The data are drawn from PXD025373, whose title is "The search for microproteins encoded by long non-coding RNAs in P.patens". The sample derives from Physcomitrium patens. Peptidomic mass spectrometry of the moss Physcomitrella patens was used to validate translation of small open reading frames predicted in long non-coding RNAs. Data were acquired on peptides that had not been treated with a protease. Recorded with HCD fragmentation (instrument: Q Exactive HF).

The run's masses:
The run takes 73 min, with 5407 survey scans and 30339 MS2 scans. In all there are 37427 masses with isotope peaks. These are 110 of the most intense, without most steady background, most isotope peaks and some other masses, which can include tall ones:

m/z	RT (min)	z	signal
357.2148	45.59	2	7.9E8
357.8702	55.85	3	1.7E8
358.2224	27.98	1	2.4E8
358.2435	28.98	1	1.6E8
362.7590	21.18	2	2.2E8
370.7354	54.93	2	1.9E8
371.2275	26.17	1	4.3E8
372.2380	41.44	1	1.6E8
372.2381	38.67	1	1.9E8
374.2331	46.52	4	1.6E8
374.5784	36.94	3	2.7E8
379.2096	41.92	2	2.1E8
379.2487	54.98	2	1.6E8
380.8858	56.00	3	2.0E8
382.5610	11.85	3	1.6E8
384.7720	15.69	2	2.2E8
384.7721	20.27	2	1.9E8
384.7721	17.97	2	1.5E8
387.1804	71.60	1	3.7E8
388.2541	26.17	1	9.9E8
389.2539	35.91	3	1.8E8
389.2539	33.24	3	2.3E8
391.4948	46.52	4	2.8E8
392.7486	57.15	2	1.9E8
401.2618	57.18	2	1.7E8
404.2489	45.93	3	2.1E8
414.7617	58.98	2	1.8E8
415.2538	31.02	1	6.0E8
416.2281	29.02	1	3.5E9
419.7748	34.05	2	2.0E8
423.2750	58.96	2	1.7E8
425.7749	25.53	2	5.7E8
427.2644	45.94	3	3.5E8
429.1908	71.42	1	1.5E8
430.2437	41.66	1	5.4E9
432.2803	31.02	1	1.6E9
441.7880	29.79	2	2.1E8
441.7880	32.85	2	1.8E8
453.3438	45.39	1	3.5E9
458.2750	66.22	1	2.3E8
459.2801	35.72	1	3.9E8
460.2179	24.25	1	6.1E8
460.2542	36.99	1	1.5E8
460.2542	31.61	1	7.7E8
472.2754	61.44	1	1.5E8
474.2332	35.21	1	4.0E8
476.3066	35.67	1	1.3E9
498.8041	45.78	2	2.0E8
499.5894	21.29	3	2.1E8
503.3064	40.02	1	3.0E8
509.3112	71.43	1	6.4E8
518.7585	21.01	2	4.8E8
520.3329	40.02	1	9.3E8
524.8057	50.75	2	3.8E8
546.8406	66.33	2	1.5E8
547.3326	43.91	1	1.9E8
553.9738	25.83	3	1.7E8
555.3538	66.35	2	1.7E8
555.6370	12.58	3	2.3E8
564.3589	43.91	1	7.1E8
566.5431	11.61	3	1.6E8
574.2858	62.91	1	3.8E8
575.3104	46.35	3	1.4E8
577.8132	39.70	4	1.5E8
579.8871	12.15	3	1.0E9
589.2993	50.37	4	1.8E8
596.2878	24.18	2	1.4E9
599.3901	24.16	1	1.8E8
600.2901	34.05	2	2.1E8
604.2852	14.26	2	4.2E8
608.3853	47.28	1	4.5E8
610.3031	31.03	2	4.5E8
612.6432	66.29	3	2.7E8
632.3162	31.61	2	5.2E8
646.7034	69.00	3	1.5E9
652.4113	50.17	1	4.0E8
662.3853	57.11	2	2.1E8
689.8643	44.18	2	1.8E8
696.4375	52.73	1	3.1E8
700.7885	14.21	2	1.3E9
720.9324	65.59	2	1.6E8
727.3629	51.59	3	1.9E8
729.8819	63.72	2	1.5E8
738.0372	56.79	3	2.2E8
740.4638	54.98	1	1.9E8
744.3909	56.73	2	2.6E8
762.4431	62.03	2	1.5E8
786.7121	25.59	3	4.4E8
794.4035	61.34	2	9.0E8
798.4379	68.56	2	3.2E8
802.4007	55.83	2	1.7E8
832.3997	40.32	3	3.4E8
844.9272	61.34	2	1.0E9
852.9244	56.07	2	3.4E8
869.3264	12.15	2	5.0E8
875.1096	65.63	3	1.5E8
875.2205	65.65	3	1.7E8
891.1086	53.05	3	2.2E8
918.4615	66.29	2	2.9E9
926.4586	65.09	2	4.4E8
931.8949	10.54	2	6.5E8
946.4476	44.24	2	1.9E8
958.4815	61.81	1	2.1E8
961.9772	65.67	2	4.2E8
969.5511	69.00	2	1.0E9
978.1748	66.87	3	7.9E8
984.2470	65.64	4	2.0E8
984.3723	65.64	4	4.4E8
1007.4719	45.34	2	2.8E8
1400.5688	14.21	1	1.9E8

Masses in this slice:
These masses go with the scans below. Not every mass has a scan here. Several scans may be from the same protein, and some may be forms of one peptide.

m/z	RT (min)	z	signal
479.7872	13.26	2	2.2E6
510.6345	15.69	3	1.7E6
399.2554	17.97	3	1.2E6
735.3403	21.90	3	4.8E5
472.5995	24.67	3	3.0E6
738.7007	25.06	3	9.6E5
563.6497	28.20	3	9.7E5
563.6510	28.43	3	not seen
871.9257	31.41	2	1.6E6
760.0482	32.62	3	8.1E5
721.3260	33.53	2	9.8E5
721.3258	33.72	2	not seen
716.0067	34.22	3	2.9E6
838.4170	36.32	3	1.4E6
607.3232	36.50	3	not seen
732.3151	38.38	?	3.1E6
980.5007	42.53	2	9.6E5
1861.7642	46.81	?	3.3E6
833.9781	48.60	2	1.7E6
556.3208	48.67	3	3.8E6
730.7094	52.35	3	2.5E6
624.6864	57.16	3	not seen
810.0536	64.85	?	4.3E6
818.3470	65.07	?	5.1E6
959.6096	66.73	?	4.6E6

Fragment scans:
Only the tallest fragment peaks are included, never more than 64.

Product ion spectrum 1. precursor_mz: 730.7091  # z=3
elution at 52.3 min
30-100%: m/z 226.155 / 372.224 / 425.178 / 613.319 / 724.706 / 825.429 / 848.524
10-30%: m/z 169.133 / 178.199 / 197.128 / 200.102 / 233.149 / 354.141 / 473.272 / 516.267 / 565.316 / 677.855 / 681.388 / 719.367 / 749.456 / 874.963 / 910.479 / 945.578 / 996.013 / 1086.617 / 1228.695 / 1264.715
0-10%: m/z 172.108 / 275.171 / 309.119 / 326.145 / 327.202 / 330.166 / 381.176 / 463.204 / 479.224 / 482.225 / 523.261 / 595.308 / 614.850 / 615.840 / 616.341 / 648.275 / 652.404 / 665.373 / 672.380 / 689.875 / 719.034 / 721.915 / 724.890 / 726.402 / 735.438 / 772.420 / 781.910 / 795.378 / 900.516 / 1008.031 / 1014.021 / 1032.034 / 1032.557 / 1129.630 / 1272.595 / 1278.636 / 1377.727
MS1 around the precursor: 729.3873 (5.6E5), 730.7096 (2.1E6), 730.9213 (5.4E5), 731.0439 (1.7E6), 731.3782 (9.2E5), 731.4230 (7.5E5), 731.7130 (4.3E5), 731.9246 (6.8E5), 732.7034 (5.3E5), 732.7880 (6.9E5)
Possible peptides:
1. QAGNAVSNAYQSVKEAVTPKQ | 0.99
Protein: Uncharacterized protein (LOC112279637, A9RBX1)
Ion assignments: a2 (172.108); b2 (200.102); y2 (275.171); TPK internal (327.202); b4-NH3 (354.141); y3 (372.224); b5-NH3 (425.178); y4 (473.272); b6-H2O (523.261); precursor-H2O³⁺ (724.706); y13²⁺ (724.890); y7 (772.420); y14²⁺ (781.910); b9-H2O (795.378); y15²⁺ (825.429); y16²⁺ (874.963); y8 (900.516); y17²⁺ (910.479); y19²⁺ (996.013); b20-NH3²⁺ (1014.021); y10 (1086.617); b13-H2O (1272.595); y12 (1377.727)
Further peaks fit a co-eluting peptide: VPPKLAELPPGETL (2+), giving b2 (197.128); y2 (233.149); y5 (516.267); y6 (613.319); y7 (726.402); b7 (735.438); b8 (848.524); b9 (945.578); b12 (1228.695); y12 (1264.715)

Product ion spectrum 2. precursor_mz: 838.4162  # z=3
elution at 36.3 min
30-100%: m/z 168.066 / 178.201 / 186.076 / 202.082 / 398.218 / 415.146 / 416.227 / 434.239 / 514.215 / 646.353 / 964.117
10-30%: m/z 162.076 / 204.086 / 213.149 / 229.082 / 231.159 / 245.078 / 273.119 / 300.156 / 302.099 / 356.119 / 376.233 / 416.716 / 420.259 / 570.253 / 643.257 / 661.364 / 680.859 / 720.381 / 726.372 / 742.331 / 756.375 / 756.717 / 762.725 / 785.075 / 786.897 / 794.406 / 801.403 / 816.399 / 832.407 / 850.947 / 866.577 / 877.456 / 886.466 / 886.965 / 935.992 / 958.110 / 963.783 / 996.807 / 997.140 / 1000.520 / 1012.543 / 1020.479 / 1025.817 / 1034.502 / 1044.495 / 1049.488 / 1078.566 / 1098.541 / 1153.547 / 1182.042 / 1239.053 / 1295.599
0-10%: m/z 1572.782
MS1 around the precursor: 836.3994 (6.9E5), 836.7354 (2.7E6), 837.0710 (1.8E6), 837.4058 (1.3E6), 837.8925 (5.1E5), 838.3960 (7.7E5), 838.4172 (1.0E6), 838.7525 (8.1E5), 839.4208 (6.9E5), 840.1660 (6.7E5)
Possible peptides:
1. (ac)-ADEGVEVAKPDSKDLQQQSKALD | 0.99
Protein: Nascent polypeptide-associated complex subunit alpha-like UBA domain-containing protein (LOC112292191, A9TLH0)
Ion assignments: b2 (229.082); y3-H2O (300.156); DEG internal (302.099); b4 (415.146); b5 (514.215); b6 (643.257); y12²⁺ (680.859); b7 (742.331); y14²⁺ (786.897); precursor-H2O³⁺ (832.407); y15²⁺ (850.947); y16-H2O²⁺ (877.456); y16²⁺ (886.466); y16²⁺ isotope (886.965); y17²⁺ (935.992); y18²⁺ (1000.520); y9-H2O (1012.543); b19²⁺ (1034.502); y20²⁺ (1078.566); b20²⁺ (1098.541); b11 (1153.547); y14 (1572.782)

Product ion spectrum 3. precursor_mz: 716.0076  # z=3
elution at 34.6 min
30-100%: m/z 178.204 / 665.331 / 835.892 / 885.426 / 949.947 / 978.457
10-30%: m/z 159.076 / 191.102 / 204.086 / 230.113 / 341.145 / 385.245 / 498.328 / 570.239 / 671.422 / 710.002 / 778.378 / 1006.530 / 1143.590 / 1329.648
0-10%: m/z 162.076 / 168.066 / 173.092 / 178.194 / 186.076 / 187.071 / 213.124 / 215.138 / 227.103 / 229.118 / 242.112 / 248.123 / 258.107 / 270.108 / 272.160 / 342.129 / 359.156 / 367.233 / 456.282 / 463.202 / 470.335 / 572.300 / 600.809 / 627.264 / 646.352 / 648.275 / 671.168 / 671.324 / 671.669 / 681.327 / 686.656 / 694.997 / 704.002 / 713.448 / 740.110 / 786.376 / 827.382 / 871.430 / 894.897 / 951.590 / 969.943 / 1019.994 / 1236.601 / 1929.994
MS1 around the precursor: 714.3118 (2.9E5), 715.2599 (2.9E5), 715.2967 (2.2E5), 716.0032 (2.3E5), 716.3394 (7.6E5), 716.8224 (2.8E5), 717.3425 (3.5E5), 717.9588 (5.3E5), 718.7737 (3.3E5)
Possible peptides:
1. SAFRGSSVTLHGEPEDVEGTA | 0.99
Protein: Stress-response A/B barrel domain-containing protein (LOC112285172, A9SWV6)
Ion assignments: b2 (159.076); y2-H2O (173.092); GE internal (187.071); y2 (191.102); TL internal (215.138); EP internal (227.103); VE internal (229.118); y3-H2O (230.113); y3 (248.123); PED internal (342.129); y4-H2O (359.156); PEDVE internal (570.239); b11²⁺ (572.300); b12²⁺ (600.809); PEDVEG internal (627.264); b13²⁺ (665.331); precursor-H2O³⁺ (710.002); b15²⁺ (778.378); b16-NH3²⁺ (827.382); b16²⁺ (835.892); b17²⁺ (885.426); b18²⁺ (949.947); b19-NH3²⁺ (969.943); b19²⁺ (978.457); b10 (1006.530); b11 (1143.590); b13 (1329.648)

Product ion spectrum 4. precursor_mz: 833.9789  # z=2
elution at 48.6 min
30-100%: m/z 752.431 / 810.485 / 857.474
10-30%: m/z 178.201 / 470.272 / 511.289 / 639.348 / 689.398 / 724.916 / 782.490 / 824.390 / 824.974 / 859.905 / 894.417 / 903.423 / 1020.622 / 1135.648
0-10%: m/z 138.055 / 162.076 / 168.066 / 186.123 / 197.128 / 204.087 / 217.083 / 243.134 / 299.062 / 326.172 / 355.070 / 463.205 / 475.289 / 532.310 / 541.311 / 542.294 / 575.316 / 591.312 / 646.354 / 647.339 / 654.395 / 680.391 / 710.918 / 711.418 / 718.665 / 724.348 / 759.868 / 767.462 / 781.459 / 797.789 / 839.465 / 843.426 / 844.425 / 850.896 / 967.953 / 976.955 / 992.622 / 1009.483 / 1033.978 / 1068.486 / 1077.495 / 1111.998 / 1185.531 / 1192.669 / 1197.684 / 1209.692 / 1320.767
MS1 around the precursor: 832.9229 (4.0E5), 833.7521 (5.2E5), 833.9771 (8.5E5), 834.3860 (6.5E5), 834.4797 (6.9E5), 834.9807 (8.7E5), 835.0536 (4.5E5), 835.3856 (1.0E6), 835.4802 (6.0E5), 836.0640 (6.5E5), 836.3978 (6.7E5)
Possible peptides:
1. RVVDALGVPIDGKGALS | 0.99
Protein: ATP synthase subunit alpha (atp1, Q1XGA4)
Ion assignments: GK internal (186.123); VP internal (197.128); PID internal (326.172); b4 (470.272); y5 (475.289); PIDGK internal (511.289); y6 (532.310); b5 (541.311); y7 (647.339); b6 (654.395); b14-H2O²⁺ (680.391); b14²⁺ (689.398); b7 (711.418); b15²⁺ (724.916); b16²⁺ (781.459); a8 (782.490); b8 (810.485); precursor-H2O²⁺ (824.974); y9-H2O (839.465); y9 (857.474); a10 (992.622); b10 (1020.622); b11 (1135.648); b12 (1192.669); y13 (1197.684); b13 (1320.767)

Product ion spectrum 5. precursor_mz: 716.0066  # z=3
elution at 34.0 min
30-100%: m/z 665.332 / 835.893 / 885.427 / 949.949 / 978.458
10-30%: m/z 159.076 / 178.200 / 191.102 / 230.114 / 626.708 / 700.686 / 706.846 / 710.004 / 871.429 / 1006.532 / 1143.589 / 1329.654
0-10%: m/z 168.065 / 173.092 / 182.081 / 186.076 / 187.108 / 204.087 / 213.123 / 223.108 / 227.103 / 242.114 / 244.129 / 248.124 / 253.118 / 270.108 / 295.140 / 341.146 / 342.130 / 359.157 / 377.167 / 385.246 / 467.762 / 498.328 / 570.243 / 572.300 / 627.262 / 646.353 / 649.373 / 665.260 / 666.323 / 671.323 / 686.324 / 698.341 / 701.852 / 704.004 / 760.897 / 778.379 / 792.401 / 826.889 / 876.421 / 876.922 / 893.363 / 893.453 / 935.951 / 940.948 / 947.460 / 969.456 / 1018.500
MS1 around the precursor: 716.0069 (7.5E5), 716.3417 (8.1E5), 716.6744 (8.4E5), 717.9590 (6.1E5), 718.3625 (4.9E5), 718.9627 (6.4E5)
Same precursor as scan 3. The peaks in common include that scan's b13²⁺, b15²⁺, b16²⁺, b17²⁺, b18²⁺, b19²⁺, y2 and y3.
Possible peptides:
1. SAFRGSSVTLHGEPEDVEGTA | 0.99
Protein: Stress-response A/B barrel domain-containing protein (LOC112285172, A9SWV6)
Ion assignments: b2 (159.076); y2-H2O (173.092); SV internal (187.108); y2 (191.102); EP internal (227.103); y3-H2O (230.114); y3 (248.124); b6-NH3²⁺ (295.140); PED internal (342.130); y4-H2O (359.157); y4 (377.167); PEDVE internal (570.243); b11²⁺ (572.300); PEDVEG internal (627.262); b13²⁺ (665.332); precursor-H2O³⁺ (710.004); b15²⁺ (778.379); b8 (792.401); b16-H2O²⁺ (826.889); b16²⁺ (835.893); b9-NH3 (876.421); b17-NH3²⁺ (876.922); b17²⁺ (885.427); b9 (893.453); b18-H2O²⁺ (940.948); b18²⁺ (949.949); b19-H2O²⁺ (969.456); b19²⁺ (978.458); b10 (1006.532); b11 (1143.589); b13 (1329.654)

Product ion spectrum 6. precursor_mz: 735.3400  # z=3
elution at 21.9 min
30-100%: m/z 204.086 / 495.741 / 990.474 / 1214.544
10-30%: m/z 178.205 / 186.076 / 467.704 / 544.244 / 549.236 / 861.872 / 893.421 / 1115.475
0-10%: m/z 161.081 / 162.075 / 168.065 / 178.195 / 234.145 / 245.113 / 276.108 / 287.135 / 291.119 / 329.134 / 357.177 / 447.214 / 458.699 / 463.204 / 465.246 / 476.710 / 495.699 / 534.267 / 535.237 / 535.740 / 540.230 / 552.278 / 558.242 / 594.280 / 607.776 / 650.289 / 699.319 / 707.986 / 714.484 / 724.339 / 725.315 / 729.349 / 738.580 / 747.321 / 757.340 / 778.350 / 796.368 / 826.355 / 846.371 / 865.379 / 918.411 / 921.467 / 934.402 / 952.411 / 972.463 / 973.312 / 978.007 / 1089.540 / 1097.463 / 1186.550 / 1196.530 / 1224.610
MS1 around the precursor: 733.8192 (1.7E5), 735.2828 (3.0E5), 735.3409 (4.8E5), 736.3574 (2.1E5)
Possible peptides:
1. PGEHGSGGVSSYVPPGTSSTESK | 0.90
Protein: sterol 3beta-glucosyltransferase (LOC112277640, A0A2K1IBT5)
Ion assignments: y2 (234.145); y9²⁺ (447.214); b11-H2O²⁺ (467.704); b11²⁺ (476.710); y10²⁺ (495.741); b12-H2O²⁺ (549.236); b12²⁺ (558.242); b13²⁺ (607.776); b16-H2O²⁺ (724.339); b9 (778.350); y8 (796.368); b10 (865.379); y9 (893.421); b11-H2O (934.402); b11 (952.411); y10-H2O (972.463); y10 (990.474); y11 (1089.540); b12-H2O (1097.463); b12 (1115.475); a13 (1186.550); b13-H2O (1196.530); b13 (1214.544)

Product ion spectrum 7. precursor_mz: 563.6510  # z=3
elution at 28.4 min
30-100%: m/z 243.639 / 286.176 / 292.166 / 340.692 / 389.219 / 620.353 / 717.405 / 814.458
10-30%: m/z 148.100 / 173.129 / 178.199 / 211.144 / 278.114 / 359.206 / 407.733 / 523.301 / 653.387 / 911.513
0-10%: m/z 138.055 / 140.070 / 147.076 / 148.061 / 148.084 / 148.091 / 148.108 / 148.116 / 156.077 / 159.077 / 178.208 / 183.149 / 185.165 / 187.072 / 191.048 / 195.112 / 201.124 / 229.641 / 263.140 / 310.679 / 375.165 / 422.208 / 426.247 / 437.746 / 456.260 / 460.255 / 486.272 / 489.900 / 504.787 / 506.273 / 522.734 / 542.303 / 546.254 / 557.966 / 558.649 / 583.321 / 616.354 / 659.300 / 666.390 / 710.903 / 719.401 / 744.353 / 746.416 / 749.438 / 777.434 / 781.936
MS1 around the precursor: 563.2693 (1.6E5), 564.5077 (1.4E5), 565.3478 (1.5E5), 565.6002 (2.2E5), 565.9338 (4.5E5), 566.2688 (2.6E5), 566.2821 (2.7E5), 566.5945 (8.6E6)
Possible peptides:
1. PPPPPPPPPVVGKDGLQ | 0.90
Protein: Peroxisome biogenesis protein 12 (LOC112294798, A9RSM9)
Ion assignments: y1 (147.076); b2 (195.112); b3 (292.166); b4 (389.219); b5 (486.272); b6 (583.321); a8 (749.438); b8 (777.434)

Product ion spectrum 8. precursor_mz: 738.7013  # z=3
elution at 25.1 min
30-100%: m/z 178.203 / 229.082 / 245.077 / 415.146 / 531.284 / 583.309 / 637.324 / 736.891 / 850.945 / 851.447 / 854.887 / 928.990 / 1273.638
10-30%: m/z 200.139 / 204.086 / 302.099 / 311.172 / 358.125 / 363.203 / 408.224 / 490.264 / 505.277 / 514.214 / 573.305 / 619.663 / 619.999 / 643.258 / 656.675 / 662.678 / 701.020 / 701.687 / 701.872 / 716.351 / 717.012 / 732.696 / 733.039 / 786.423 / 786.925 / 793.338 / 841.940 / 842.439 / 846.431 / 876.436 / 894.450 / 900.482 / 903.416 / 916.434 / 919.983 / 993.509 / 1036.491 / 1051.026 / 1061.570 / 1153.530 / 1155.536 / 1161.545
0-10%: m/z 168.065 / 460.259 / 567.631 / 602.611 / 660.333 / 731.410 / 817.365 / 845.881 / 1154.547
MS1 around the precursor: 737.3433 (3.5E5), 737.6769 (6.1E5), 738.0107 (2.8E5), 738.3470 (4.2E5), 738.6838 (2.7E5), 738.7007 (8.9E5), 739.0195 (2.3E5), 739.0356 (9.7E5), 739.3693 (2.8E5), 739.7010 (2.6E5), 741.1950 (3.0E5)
Relative to scan 2, this peptide measures about 299.14 Da lighter. The peaks in common include scan 2's b2, b4, b5, b6 and b11. Moved by the same mass, divided by the ion's charge: scan 2's y12²⁺ to 531.284 (y9²⁺ here), y14 to 1273.638 (y11 here), y14²⁺ to 637.324 (y11²⁺ here), y16²⁺ to 736.891 (y13²⁺ here), y17²⁺ to 786.423 (y14²⁺ here).
Possible peptides:
1. (ac)-ADEGVEVAKPDSKDLQQQSK | 0.99
Protein: Nascent polypeptide-associated complex subunit alpha-like UBA domain-containing protein (LOC112292191, A9TLH0)
Ion assignments: AK internal (200.139); b2 (229.082); DE internal (245.077); DEG internal (302.099); b3 (358.125); b4 (415.146); y4 (490.264); b5 (514.214); y9²⁺ (531.284); y17³⁺ (619.663); y17³⁺ isotope (619.999); y11²⁺ (637.324); b6 (643.258); y18³⁺ (662.678); y19³⁺ (701.020); y6 (731.410); precursor-H2O³⁺ (732.696); y13²⁺ (736.891); y14²⁺ (786.423); y14²⁺ isotope (786.925); y15-H2O²⁺ (841.940); y15-NH3²⁺ (842.439); y7 (846.431); y15²⁺ (850.945); y15²⁺ isotope (851.447); y16²⁺ (900.482); y17-H2O²⁺ (919.983); y17²⁺ (928.990); y18²⁺ (993.509); y19²⁺ (1051.026); b11 (1153.530); y11 (1273.638)

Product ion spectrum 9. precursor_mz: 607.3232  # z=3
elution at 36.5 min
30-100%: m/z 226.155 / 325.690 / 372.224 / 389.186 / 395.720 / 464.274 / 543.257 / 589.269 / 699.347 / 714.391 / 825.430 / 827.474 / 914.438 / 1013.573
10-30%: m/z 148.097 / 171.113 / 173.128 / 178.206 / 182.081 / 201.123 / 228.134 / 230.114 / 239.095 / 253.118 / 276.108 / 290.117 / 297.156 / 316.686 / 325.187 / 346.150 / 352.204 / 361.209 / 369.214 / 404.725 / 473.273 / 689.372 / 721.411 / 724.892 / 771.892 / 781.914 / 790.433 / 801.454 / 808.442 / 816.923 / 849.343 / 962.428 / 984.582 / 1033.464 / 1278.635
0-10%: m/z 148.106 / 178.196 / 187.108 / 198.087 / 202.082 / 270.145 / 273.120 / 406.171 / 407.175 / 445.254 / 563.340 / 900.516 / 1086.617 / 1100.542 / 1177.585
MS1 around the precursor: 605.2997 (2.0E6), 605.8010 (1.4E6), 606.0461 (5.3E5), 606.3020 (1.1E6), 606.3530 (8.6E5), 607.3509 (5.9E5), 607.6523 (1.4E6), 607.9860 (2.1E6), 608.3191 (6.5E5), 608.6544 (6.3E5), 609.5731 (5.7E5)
Against scan 1, the neutral mass is about 370.16 Da lighter. Recurring here: scan 1's y3, y4, y8, y10, y13²⁺, y14²⁺ and y15²⁺.
Possible peptides:
1. AVSNAYQSVKEAVTPKQ | 0.99
Protein: Uncharacterized protein (LOC112279637, A9RBX1)
Ion assignments: b2 (171.113); y4-H2O²⁺ (228.134); SNA internal (273.120); AVTP internal (369.214); y3 (372.224); y4 (473.273); y12²⁺ (689.372); y13²⁺ (724.892); y14²⁺ (781.914); y15-NH3²⁺ (816.923); y15²⁺ (825.430); y8 (900.516); y10 (1086.617); b11 (1177.585)
Further peaks fit a co-eluting peptide: VRAHVSASVNTPHADFL (3+), giving b4 (464.274); b5 (563.340); y6 (699.347); b7 (721.411); b8 (808.442); y8 (914.438); y10 (1100.542)

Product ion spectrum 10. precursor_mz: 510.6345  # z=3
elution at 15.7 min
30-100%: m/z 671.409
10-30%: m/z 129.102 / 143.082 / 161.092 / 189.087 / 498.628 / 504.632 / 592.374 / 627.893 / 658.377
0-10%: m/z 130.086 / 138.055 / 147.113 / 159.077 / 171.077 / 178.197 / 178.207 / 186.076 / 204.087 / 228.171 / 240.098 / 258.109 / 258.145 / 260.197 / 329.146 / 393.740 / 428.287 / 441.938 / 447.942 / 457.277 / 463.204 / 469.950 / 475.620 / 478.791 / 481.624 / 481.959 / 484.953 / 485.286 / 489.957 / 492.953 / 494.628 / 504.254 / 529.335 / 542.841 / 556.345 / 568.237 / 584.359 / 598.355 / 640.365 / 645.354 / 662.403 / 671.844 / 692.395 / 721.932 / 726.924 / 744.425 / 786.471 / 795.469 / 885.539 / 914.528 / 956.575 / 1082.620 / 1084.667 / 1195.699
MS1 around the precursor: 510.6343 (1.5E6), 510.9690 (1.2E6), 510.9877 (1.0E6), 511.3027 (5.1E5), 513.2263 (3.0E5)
Possible peptides:
1. STSAVKAVKETPALK | 0.99
Protein: methylmalonate-semialdehyde dehydrogenase (CoA acylating) (LOC112274147, A9RTB7)
Ion assignments: y1-H2O (129.102); y1-NH3 (130.086); y1 (147.113); SA internal (159.077); a2 (161.092); b2-H2O (171.077); b2 (189.087); VK internal (228.171); b3-H2O (258.109); KE internal (258.145); y2 (260.197); b4-H2O (329.146); y7²⁺ (393.740); y4 (428.287); y13³⁺ (447.942); y9²⁺ (478.791); y14³⁺ (481.624); y14³⁺ isotope (481.959); precursor-H2O³⁺ (504.632); y5 (529.335); y10²⁺ (542.841); y11²⁺ (592.374); y12²⁺ (627.893); y6-H2O (640.365); b7 (645.354); y6 (658.377); y13-H2O²⁺ (662.403); y13²⁺ (671.409); b14²⁺ (692.395); y14²⁺ (721.932); b8 (744.425); y7 (786.471); y8 (885.539); y9 (956.575); y10 (1084.667)

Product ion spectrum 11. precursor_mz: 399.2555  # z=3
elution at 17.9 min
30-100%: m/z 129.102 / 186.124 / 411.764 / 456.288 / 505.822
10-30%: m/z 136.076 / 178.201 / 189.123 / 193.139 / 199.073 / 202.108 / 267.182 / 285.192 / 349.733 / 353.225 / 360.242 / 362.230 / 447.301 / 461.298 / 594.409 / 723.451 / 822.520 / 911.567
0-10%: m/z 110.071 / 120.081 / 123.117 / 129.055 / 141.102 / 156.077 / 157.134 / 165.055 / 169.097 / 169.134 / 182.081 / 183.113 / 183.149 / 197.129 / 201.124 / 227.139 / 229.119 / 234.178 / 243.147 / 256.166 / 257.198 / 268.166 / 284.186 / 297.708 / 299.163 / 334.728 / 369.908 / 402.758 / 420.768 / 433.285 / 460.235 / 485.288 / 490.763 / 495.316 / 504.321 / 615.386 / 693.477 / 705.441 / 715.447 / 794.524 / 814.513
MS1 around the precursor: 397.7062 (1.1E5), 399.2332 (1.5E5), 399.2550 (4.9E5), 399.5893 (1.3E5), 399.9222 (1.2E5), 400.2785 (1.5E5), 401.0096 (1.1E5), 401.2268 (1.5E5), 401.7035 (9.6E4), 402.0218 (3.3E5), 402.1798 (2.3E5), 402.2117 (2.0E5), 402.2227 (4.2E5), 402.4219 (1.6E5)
Possible peptides:
1. GKVPVRLKEVA | 0.95
Protein: Uncharacterized protein (PHYPA_014502, A0A2K1JT85)
Ion assignments: b2-NH3 (169.097); b4-NH3²⁺ (183.113); b2 (186.124); y2 (189.123); a3 (257.198); b3-H2O (267.182); b3-NH3 (268.166); b3 (285.192); y8²⁺ (456.288); b9-H2O²⁺ (495.316); b9²⁺ (504.321); y9²⁺ (505.822); PVRLK internal (594.409); y6 (715.447); PVRLKE internal (723.451); y7 (814.513); y8 (911.567)

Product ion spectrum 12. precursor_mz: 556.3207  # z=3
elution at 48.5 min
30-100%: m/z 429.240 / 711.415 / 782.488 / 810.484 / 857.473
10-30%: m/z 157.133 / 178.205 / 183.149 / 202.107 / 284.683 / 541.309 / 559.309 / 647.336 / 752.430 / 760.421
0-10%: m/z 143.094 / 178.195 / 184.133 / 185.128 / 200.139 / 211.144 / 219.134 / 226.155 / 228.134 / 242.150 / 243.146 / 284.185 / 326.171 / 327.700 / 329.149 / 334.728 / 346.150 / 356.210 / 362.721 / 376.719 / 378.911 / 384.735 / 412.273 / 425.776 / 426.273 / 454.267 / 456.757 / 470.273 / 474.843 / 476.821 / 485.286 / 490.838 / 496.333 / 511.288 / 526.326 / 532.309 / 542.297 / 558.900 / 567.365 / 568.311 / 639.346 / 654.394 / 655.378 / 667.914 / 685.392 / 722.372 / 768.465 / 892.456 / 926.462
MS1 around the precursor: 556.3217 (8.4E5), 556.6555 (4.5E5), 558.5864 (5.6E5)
The same neutral mass as scan 4, at another charge and at about the same time. Recurring here: that scan's b4, b5, b6, b7, b8, y6, y7 and y9.
Possible peptides:
1. RVVDALGVPIDGKGALS | 0.99
Protein: ATP synthase subunit alpha (atp1, Q1XGA4)
Ion assignments: AL-CO internal (157.133); PI-CO internal (183.149); AL internal (185.128); PI internal (211.144); y2 (219.134); ALG internal (242.150); GKG internal (243.146); PID internal (326.171); b6²⁺ (327.700); b7²⁺ (356.210); y9²⁺ (429.240); b9²⁺ (454.267); b4 (470.273); PIDGK internal (511.288); y6 (532.309); b5 (541.309); PIDGKG internal (568.311); y7 (647.336); b6 (654.394); b7 (711.415); y8 (760.421); a8 (782.488); b8 (810.484); y9 (857.473)

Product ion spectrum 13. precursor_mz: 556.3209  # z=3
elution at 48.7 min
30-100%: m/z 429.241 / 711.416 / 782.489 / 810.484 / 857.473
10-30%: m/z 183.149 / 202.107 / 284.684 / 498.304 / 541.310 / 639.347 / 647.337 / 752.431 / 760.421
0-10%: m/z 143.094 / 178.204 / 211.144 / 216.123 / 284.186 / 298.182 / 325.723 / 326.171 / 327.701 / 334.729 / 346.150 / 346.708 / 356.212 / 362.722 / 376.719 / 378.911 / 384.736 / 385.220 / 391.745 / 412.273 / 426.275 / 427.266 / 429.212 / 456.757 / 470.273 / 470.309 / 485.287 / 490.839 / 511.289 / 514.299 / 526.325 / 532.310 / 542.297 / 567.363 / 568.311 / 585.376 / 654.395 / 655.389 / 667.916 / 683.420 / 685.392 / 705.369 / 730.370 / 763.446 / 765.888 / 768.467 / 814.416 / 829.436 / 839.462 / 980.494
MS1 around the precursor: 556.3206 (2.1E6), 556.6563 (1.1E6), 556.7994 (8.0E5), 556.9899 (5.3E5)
Same precursor as scan 12 and at about the same time. Recurring here: scan 12's b7, b7²⁺, b8, y6, y7, y8, y9 and y9²⁺.
Possible peptides:
1. RVVDALGVPIDGKGALS | 0.99
Protein: ATP synthase subunit alpha (atp1, Q1XGA4)
Ion assignments: PI-CO internal (183.149); PI internal (211.144); PID internal (326.171); b6²⁺ (327.701); b7²⁺ (356.212); y9²⁺ (429.241); b4 (470.273); PIDGK internal (511.289); y6-H2O (514.299); y6 (532.310); b5 (541.310); PIDGKG internal (568.311); y7 (647.337); b6 (654.395); a7 (683.420); b7 (711.416); y8 (760.421); a8 (782.489); b8 (810.484); y9-H2O (839.462); y9 (857.473)
Further peaks fit a co-eluting peptide: DLRIPPAYSKTFQGPPHGIQ (4+), giving b3 (385.220); b4 (498.304); y7 (705.369); b7 (763.446); y9 (980.494)

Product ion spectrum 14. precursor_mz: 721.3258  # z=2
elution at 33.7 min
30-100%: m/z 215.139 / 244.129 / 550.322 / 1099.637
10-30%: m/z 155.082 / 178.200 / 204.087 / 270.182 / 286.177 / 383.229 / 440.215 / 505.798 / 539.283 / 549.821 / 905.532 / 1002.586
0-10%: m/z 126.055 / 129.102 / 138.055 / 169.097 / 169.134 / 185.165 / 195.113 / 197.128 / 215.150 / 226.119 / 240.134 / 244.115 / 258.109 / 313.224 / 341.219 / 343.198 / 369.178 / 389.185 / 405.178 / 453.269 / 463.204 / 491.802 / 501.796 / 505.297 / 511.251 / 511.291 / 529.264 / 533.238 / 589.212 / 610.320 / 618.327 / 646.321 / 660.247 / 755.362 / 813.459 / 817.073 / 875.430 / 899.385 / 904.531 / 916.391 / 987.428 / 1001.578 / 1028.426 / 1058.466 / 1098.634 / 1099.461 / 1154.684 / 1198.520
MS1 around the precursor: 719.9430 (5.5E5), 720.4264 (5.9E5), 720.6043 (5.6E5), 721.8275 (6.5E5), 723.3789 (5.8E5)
Possible peptides:
1. DDTAADAPAAEAVPGA | 0.90
Protein: Small ribosomal subunit protein eS1 (LOC112274112, A9T7N1)
Ion assignments: y3-H2O (226.119); y3 (244.129); y4 (343.198); b6 (589.212); b7 (660.247); b10 (899.385); b11 (1028.426); b12 (1099.461); b13 (1198.520)
Further peaks fit a co-eluting peptide: AASAEVEEEAAPAPV (2+), giving y2 (215.139); y3 (286.177); y4 (383.229); b6 (529.264); b9 (916.391); b10 (987.428); b11 (1058.466)

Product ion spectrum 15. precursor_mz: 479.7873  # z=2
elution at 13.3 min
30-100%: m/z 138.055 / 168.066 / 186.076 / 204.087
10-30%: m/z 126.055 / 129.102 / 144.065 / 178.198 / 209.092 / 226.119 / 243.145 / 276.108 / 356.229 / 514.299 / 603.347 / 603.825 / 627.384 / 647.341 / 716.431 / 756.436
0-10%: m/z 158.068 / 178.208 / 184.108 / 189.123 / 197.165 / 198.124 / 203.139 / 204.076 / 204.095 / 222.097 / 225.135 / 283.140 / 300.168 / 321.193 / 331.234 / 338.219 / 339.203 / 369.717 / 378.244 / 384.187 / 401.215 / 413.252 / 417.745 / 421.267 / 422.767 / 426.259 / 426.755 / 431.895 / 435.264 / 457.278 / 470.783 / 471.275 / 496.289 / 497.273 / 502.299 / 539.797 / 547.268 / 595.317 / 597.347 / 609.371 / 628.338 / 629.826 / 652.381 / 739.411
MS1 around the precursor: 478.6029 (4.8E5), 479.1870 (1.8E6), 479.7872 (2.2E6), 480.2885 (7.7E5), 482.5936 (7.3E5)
Possible peptides:
1. NKLTGNKLA | 0.99
Protein: ATP synthase subunit alpha (atp1, Q1XGA4)
Ion assignments: y2 (203.139); b2-H2O (225.135); b2-NH3 (226.119); b2 (243.145); GNK internal (300.168); y3 (331.234); b3-H2O (338.219); b3-NH3 (339.203); b3 (356.229); b7-H2O²⁺ (369.717); TGNK internal (401.215); GNKL internal (413.252); y8²⁺ (422.767); b8-H2O²⁺ (426.259); b8-NH3²⁺ (426.755); b8²⁺ (435.264); b4 (457.278); precursor-H2O²⁺ (470.783); precursor-NH3²⁺ (471.275); b5-H2O (496.289); b5-NH3 (497.273); y5 (502.299); b5 (514.299); y6 (603.347); b6 (628.338); y7 (716.431); b7-NH3 (739.411); b7 (756.436)

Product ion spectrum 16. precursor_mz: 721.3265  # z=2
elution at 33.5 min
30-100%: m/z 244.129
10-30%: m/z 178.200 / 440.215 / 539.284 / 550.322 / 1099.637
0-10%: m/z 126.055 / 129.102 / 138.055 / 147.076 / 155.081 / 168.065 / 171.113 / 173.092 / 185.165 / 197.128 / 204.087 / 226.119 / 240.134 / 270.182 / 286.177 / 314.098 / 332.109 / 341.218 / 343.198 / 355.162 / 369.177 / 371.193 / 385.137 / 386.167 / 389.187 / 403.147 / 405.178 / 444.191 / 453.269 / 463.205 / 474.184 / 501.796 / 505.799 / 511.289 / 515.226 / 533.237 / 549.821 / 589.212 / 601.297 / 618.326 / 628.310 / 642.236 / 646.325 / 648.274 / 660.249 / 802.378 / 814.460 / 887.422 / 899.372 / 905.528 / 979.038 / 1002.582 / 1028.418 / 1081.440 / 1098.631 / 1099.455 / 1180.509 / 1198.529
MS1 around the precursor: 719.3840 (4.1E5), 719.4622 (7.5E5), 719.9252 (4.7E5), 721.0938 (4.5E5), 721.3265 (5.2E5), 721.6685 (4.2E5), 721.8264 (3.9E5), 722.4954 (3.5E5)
The same precursor as scan 14 and at about the same time. Recurring here: scan 14's b6, b7, b10, b11, b12, b13, y3 and y4.
Possible peptides:
1. DDTAADAPAAEAVPGA | 0.99
Protein: Small ribosomal subunit protein eS1 (LOC112274112, A9T7N1)
Ion assignments: y2 (147.076); y3-H2O (226.119); APA internal (240.134); y3 (244.129); b3-H2O (314.098); b3 (332.109); y4 (343.198); ADAP internal (355.162); PAAE internal (369.177); AEAV internal (371.193); b4-H2O (385.137); b4 (403.147); PAAEA internal (440.215); b5 (474.184); PAAEAV internal (539.284); b6 (589.212); b7-H2O (642.236); b7 (660.249); b10 (899.372); b11 (1028.418); b12-H2O (1081.440); b12 (1099.455); b13-H2O (1180.509); b13 (1198.529)

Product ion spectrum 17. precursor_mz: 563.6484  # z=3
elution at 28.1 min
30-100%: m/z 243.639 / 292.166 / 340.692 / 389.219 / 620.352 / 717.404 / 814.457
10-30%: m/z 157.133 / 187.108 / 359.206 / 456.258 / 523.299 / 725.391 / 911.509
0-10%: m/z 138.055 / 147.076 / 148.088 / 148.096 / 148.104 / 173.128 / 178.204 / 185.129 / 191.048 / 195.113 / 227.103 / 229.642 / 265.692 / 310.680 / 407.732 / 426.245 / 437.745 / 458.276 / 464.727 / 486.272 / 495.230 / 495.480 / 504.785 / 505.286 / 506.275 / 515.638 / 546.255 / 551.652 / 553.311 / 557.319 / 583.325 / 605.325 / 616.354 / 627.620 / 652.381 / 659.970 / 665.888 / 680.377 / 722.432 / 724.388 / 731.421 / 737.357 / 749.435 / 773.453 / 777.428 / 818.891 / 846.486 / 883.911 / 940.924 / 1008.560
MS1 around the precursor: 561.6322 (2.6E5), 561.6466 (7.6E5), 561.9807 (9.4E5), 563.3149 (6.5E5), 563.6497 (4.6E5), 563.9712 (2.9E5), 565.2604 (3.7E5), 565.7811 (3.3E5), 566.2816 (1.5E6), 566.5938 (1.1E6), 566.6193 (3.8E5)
Same precursor as scan 7 and at about the same time. Shared peaks include scan 7's b2, b3, b4, b5, b6, b8 and y1.
Possible peptides:
1. PPPPPPPPPVVGKDGLQ | 0.99
Protein: Peroxisome biogenesis protein 12 (LOC112294798, A9RSM9)
Ion assignments: y1 (147.076); b2 (195.113); b3 (292.166); b4 (389.219); a5 (458.276); b5 (486.272); y10²⁺ (505.286); b6 (583.325); a7 (652.381); b7 (680.377); a8 (749.435); b8 (777.428)

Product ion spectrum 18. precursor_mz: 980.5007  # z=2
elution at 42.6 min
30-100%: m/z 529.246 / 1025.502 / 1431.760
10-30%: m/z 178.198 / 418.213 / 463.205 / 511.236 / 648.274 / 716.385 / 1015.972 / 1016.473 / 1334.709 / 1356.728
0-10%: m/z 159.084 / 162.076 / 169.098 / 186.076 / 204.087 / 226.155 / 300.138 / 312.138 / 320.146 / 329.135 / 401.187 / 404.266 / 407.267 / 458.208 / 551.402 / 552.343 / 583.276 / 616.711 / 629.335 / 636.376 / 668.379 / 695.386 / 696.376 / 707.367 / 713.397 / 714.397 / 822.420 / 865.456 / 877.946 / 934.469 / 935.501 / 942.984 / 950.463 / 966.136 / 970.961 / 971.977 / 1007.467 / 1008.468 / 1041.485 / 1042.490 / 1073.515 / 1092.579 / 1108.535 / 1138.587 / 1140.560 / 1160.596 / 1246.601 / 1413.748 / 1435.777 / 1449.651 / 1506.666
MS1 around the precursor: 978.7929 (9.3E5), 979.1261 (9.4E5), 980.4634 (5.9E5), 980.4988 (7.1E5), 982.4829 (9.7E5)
Possible peptides:
1. APMTQPPVIPVSHQGSSAVG | 0.90
Protein: PRA1 family protein (LOC112279210, A0A2K1L1S7)
Ion assignments: b2 (169.098); b3 (300.138); b4 (401.187); PPVI internal (407.267); PMTQ internal (458.208); b5-H2O (511.236); b5 (529.246); y15²⁺ (716.385); b8 (822.420); b19-NH3²⁺ (934.469); b9 (935.501); b19²⁺ (942.984); y11-NH3 (1008.468); y11 (1025.502); y12 (1138.587); y14 (1334.709); y15-H2O (1413.748); y15 (1431.760)

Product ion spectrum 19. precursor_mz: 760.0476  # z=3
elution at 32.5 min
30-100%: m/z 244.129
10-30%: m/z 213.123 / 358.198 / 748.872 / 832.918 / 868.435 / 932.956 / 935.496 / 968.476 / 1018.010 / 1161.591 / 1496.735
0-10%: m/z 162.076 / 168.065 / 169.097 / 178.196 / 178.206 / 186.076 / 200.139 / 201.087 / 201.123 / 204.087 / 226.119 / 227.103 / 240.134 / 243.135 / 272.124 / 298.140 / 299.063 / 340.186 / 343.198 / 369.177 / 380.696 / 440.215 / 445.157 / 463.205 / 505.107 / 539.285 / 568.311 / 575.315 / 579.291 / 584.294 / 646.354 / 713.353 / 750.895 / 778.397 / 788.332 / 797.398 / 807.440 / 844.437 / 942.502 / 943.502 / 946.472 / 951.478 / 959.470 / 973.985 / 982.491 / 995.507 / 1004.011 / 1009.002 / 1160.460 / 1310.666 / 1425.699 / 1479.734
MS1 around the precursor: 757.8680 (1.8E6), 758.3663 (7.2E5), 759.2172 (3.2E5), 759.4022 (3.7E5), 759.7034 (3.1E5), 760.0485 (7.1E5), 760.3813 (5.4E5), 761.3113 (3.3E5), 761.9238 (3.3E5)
Against scan 16, the neutral mass is about 836.48 Da heavier. The peaks in common include that scan's y3 and y4. Moved by the same mass: scan 16's b5 to 1310.666 (b13 here), b6 to 1425.699 (b14 here), b7 to 1496.735 (b15 here).
Possible peptides:
1. AKIDRPVGDDTAADAPAAEAVPGA | 0.90
Protein: Small ribosomal subunit protein eS1 (LOC112274112, A9T7N1)
Ion assignments: AP internal (169.097); b2 (200.139); AE internal (201.087); y3-H2O (226.119); APA internal (240.134); y3 (244.129); VGD internal (272.124); y4 (343.198); PVGD internal (369.177); PAAEA internal (440.215); PAAEAV internal (539.285); b14²⁺ (713.353); b15²⁺ (748.872); b16²⁺ (797.398); b17²⁺ (832.918); b18²⁺ (868.435); b19²⁺ (932.956); b9-NH3 (935.496); b20-H2O²⁺ (959.470); y11 (968.476); b21-H2O²⁺ (1009.002); b21²⁺ (1018.010); b13 (1310.666); b14 (1425.699); b15 (1496.735)

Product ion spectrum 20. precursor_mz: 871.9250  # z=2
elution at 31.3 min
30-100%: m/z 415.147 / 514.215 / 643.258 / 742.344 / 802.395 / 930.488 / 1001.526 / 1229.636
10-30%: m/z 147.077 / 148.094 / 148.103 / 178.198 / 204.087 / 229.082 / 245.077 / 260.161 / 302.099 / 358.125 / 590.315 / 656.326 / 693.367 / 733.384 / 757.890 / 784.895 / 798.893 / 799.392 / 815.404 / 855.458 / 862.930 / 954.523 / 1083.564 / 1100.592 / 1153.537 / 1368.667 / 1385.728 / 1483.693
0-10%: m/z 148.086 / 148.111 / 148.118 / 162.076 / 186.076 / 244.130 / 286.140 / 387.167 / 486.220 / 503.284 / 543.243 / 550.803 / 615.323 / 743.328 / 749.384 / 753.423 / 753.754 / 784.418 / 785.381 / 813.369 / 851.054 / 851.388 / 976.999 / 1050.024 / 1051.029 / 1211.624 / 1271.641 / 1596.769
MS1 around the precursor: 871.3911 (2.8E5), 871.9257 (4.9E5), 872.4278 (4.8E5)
Relative to scan 8, the neutral mass is about 471.25 Da lighter. The peaks in common include that scan's b2, b3, b4, b5, b6 and b11. Moved by the same mass, divided by the ion's charge: scan 8's y6 to 260.161 (y2 here), y11 to 802.395 (y7 here), y14²⁺ to 550.803 (y10²⁺ here), y15²⁺ to 615.323 (y11²⁺ here), y17²⁺ to 693.367 (y13²⁺ here).
Possible peptides:
1. (ac)-ADEGVEVAKPDSKDLQ | 0.99
Protein: Nascent polypeptide-associated complex subunit alpha-like UBA domain-containing protein (LOC112292191, A9TLH0)
Ion assignments: y1 (147.077); b2 (229.082); KD internal (244.130); DE internal (245.077); y2 (260.161); EGV internal (286.140); DEG internal (302.099); b3 (358.125); b4 (415.147); a5 (486.220); y4 (503.284); b5 (514.215); PDSKD internal (543.243); y10²⁺ (550.803); y5 (590.315); y11²⁺ (615.323); b6 (643.258); PDSKDL internal (656.326); y13²⁺ (693.367); b14²⁺ (742.344); y14²⁺ (757.890); b15²⁺ (798.893); b15²⁺ isotope (799.392); y7 (802.395); b8 (813.369); y15²⁺ (815.404); y8 (930.488); y9 (1001.526); y10-NH3 (1083.564); y10 (1100.592); b11 (1153.537); y11-H2O (1211.624); y11 (1229.636); b13 (1368.667); y13 (1385.728); b14 (1483.693); b15 (1596.769)

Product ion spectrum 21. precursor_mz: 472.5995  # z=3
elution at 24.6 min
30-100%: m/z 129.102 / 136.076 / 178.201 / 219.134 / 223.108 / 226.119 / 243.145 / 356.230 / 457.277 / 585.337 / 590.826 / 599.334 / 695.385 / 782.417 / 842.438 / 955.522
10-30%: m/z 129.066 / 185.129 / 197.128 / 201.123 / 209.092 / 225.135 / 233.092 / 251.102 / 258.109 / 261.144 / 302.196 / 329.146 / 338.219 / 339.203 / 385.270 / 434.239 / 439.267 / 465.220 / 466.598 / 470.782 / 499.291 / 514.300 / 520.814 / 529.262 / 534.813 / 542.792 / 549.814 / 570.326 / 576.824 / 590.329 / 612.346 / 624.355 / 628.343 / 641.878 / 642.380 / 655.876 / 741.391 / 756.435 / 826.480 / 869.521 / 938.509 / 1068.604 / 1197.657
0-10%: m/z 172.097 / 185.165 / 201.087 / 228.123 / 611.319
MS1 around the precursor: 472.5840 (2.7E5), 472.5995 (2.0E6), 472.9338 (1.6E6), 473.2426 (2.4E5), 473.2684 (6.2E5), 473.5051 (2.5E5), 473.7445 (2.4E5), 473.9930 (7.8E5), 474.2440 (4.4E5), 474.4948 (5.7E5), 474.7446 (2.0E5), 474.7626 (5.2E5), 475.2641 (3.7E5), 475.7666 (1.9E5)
Against scan 15, this peptide measures about 457.22 Da heavier. The peaks in common include that scan's b2, b3, b4, b5, b6 and b7.
Possible peptides:
1. NKLTGNKLAGAELS | 0.99
Protein: ATP synthase subunit alpha (atp1, Q1XGA4)
Ion assignments: AG internal (129.066); LA internal (185.129); AE internal (201.087); y2-H2O (201.123); y2 (219.134); b2-H2O (225.135); b2-NH3 (226.119); b2 (243.145); GAE internal (258.109); AGAE internal (329.146); b3-H2O (338.219); b3-NH3 (339.203); b3 (356.230); b4-H2O (439.267); b4 (457.277); precursor-H2O³⁺ (466.598); b9²⁺ (470.782); b10²⁺ (499.291); b5 (514.300); y6-H2O (529.262); b11²⁺ (534.813); b12-H2O²⁺ (590.329); b12-NH3²⁺ (590.826); b12²⁺ (599.334); b6-NH3 (611.319); b6 (628.343); b13²⁺ (655.876); b7 (756.435); b8 (869.521); b12 (1197.657)

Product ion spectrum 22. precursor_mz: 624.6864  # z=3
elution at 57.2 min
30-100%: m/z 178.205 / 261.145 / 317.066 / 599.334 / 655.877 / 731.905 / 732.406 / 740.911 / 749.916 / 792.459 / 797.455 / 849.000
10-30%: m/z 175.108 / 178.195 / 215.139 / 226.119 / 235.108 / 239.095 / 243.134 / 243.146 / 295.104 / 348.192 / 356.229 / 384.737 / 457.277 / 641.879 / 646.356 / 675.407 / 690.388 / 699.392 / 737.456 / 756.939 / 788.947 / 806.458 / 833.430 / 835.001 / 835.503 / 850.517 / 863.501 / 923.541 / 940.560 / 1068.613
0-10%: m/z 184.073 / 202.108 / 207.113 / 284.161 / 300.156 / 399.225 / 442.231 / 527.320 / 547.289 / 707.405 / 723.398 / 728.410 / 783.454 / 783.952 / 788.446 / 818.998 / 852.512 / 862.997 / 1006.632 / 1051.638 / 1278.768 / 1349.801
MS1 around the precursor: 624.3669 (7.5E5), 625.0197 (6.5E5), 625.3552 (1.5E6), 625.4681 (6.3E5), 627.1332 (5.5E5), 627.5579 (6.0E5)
Against scan 21, the neutral mass is about 456.26 Da heavier. Shared peaks include that scan's b2, b3, b4, b12²⁺ and b13²⁺.
Possible peptides:
1. NKLTGNKLAGAELSTLLE | 0.99
Protein: ATP synthase subunit alpha (atp1, Q1XGA4)
Ion assignments: b2-NH3 (226.119); y2-H2O (243.134); b2 (243.146); y2 (261.145); b3 (356.229); b4 (457.277); b12²⁺ (599.334); b13²⁺ (655.877); b14-H2O²⁺ (690.388); b14²⁺ (699.392); b15-H2O²⁺ (740.911); b15²⁺ (749.916); b16-H2O²⁺ (797.455); b16²⁺ (806.458); b17²⁺ (862.997); b17²⁺ isotope (863.501); b9-NH3 (923.541); b9 (940.560); b11 (1068.613)

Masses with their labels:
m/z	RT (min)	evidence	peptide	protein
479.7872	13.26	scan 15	NKLTGNKLA	atp1
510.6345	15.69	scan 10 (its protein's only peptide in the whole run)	STSAVKAVKETPALK	methylmalonate-semialdehyde dehydrogenase (CoA acylating) (A9RTB7) (rests on one peptide)
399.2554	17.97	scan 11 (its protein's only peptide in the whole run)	GKVPVRLKEVA	Uncharacterized protein (A0A2K1JT85) (rests on one peptide)
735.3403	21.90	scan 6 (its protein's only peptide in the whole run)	PGEHGSGGVSSYVPPGTSSTESK	sterol 3beta-glucosyltransferase (A0A2K1IBT5) (rests on one peptide)
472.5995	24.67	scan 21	NKLTGNKLAGAELS	atp1
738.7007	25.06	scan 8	(ac)-ADEGVEVAKPDSKDLQQQSK	Nascent polypeptide-associated complex subunit alpha-like UBA domain-containing protein (A9TLH0)
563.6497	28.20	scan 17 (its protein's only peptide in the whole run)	PPPPPPPPPVVGKDGLQ	Peroxisome biogenesis protein 12 (A9RSM9) (rests on one peptide)
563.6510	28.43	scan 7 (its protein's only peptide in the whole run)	PPPPPPPPPVVGKDGLQ	Peroxisome biogenesis protein 12 (A9RSM9) (rests on one peptide)
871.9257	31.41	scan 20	(ac)-ADEGVEVAKPDSKDLQ	Nascent polypeptide-associated complex subunit alpha-like UBA domain-containing protein (A9TLH0)
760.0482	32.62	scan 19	AKIDRPVGDDTAADAPAAEAVPGA	Small ribosomal subunit protein eS1 (A9T7N1)
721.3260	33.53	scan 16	DDTAADAPAAEAVPGA	Small ribosomal subunit protein eS1 (A9T7N1)
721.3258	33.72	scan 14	DDTAADAPAAEAVPGA	Small ribosomal subunit protein eS1 (A9T7N1)
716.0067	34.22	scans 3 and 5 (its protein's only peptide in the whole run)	SAFRGSSVTLHGEPEDVEGTA	Stress-response A/B barrel domain-containing protein (A9SWV6) (rests on one peptide)
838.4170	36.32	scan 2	(ac)-ADEGVEVAKPDSKDLQQQSKALD	Nascent polypeptide-associated complex subunit alpha-like UBA domain-containing protein (A9TLH0)
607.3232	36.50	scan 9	AVSNAYQSVKEAVTPKQ	Uncharacterized protein (A9RBX1)
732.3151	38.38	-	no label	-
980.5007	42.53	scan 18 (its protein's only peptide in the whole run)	APMTQPPVIPVSHQGSSAVG	PRA1 family protein (A0A2K1L1S7) (rests on one peptide)
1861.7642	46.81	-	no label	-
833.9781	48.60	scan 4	RVVDALGVPIDGKGALS	atp1
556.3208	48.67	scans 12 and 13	RVVDALGVPIDGKGALS	atp1
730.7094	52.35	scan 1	QAGNAVSNAYQSVKEAVTPKQ	Uncharacterized protein (A9RBX1)
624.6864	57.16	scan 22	NKLTGNKLAGAELSTLLE	atp1
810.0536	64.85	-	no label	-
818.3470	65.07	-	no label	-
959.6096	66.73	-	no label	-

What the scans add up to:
- Scans 1 and 9: 2 peptides of Uncharacterized protein (LOC112279637, A9RBX1). These scans cover residues 166-186 of its 186 residues.
- Scans 2, 8 and 20: 3 peptides of Nascent polypeptide-associated complex subunit alpha-like UBA domain-containing protein (LOC112292191, A9TLH0). These scans cover residues 2-24 of its 109 residues.
- Scans 4, 12, 13, 15, 21 and 22: 4 peptides of ATP synthase subunit alpha (atp1, Q1XGA4). These scans cover residues 2-19 and 112-128 of its 518 residues.
- Scans 14, 16 and 19: 2 peptides of Small ribosomal subunit protein eS1 (LOC112274112, A9T7N1). These scans cover residues 241-264 of its 264 residues.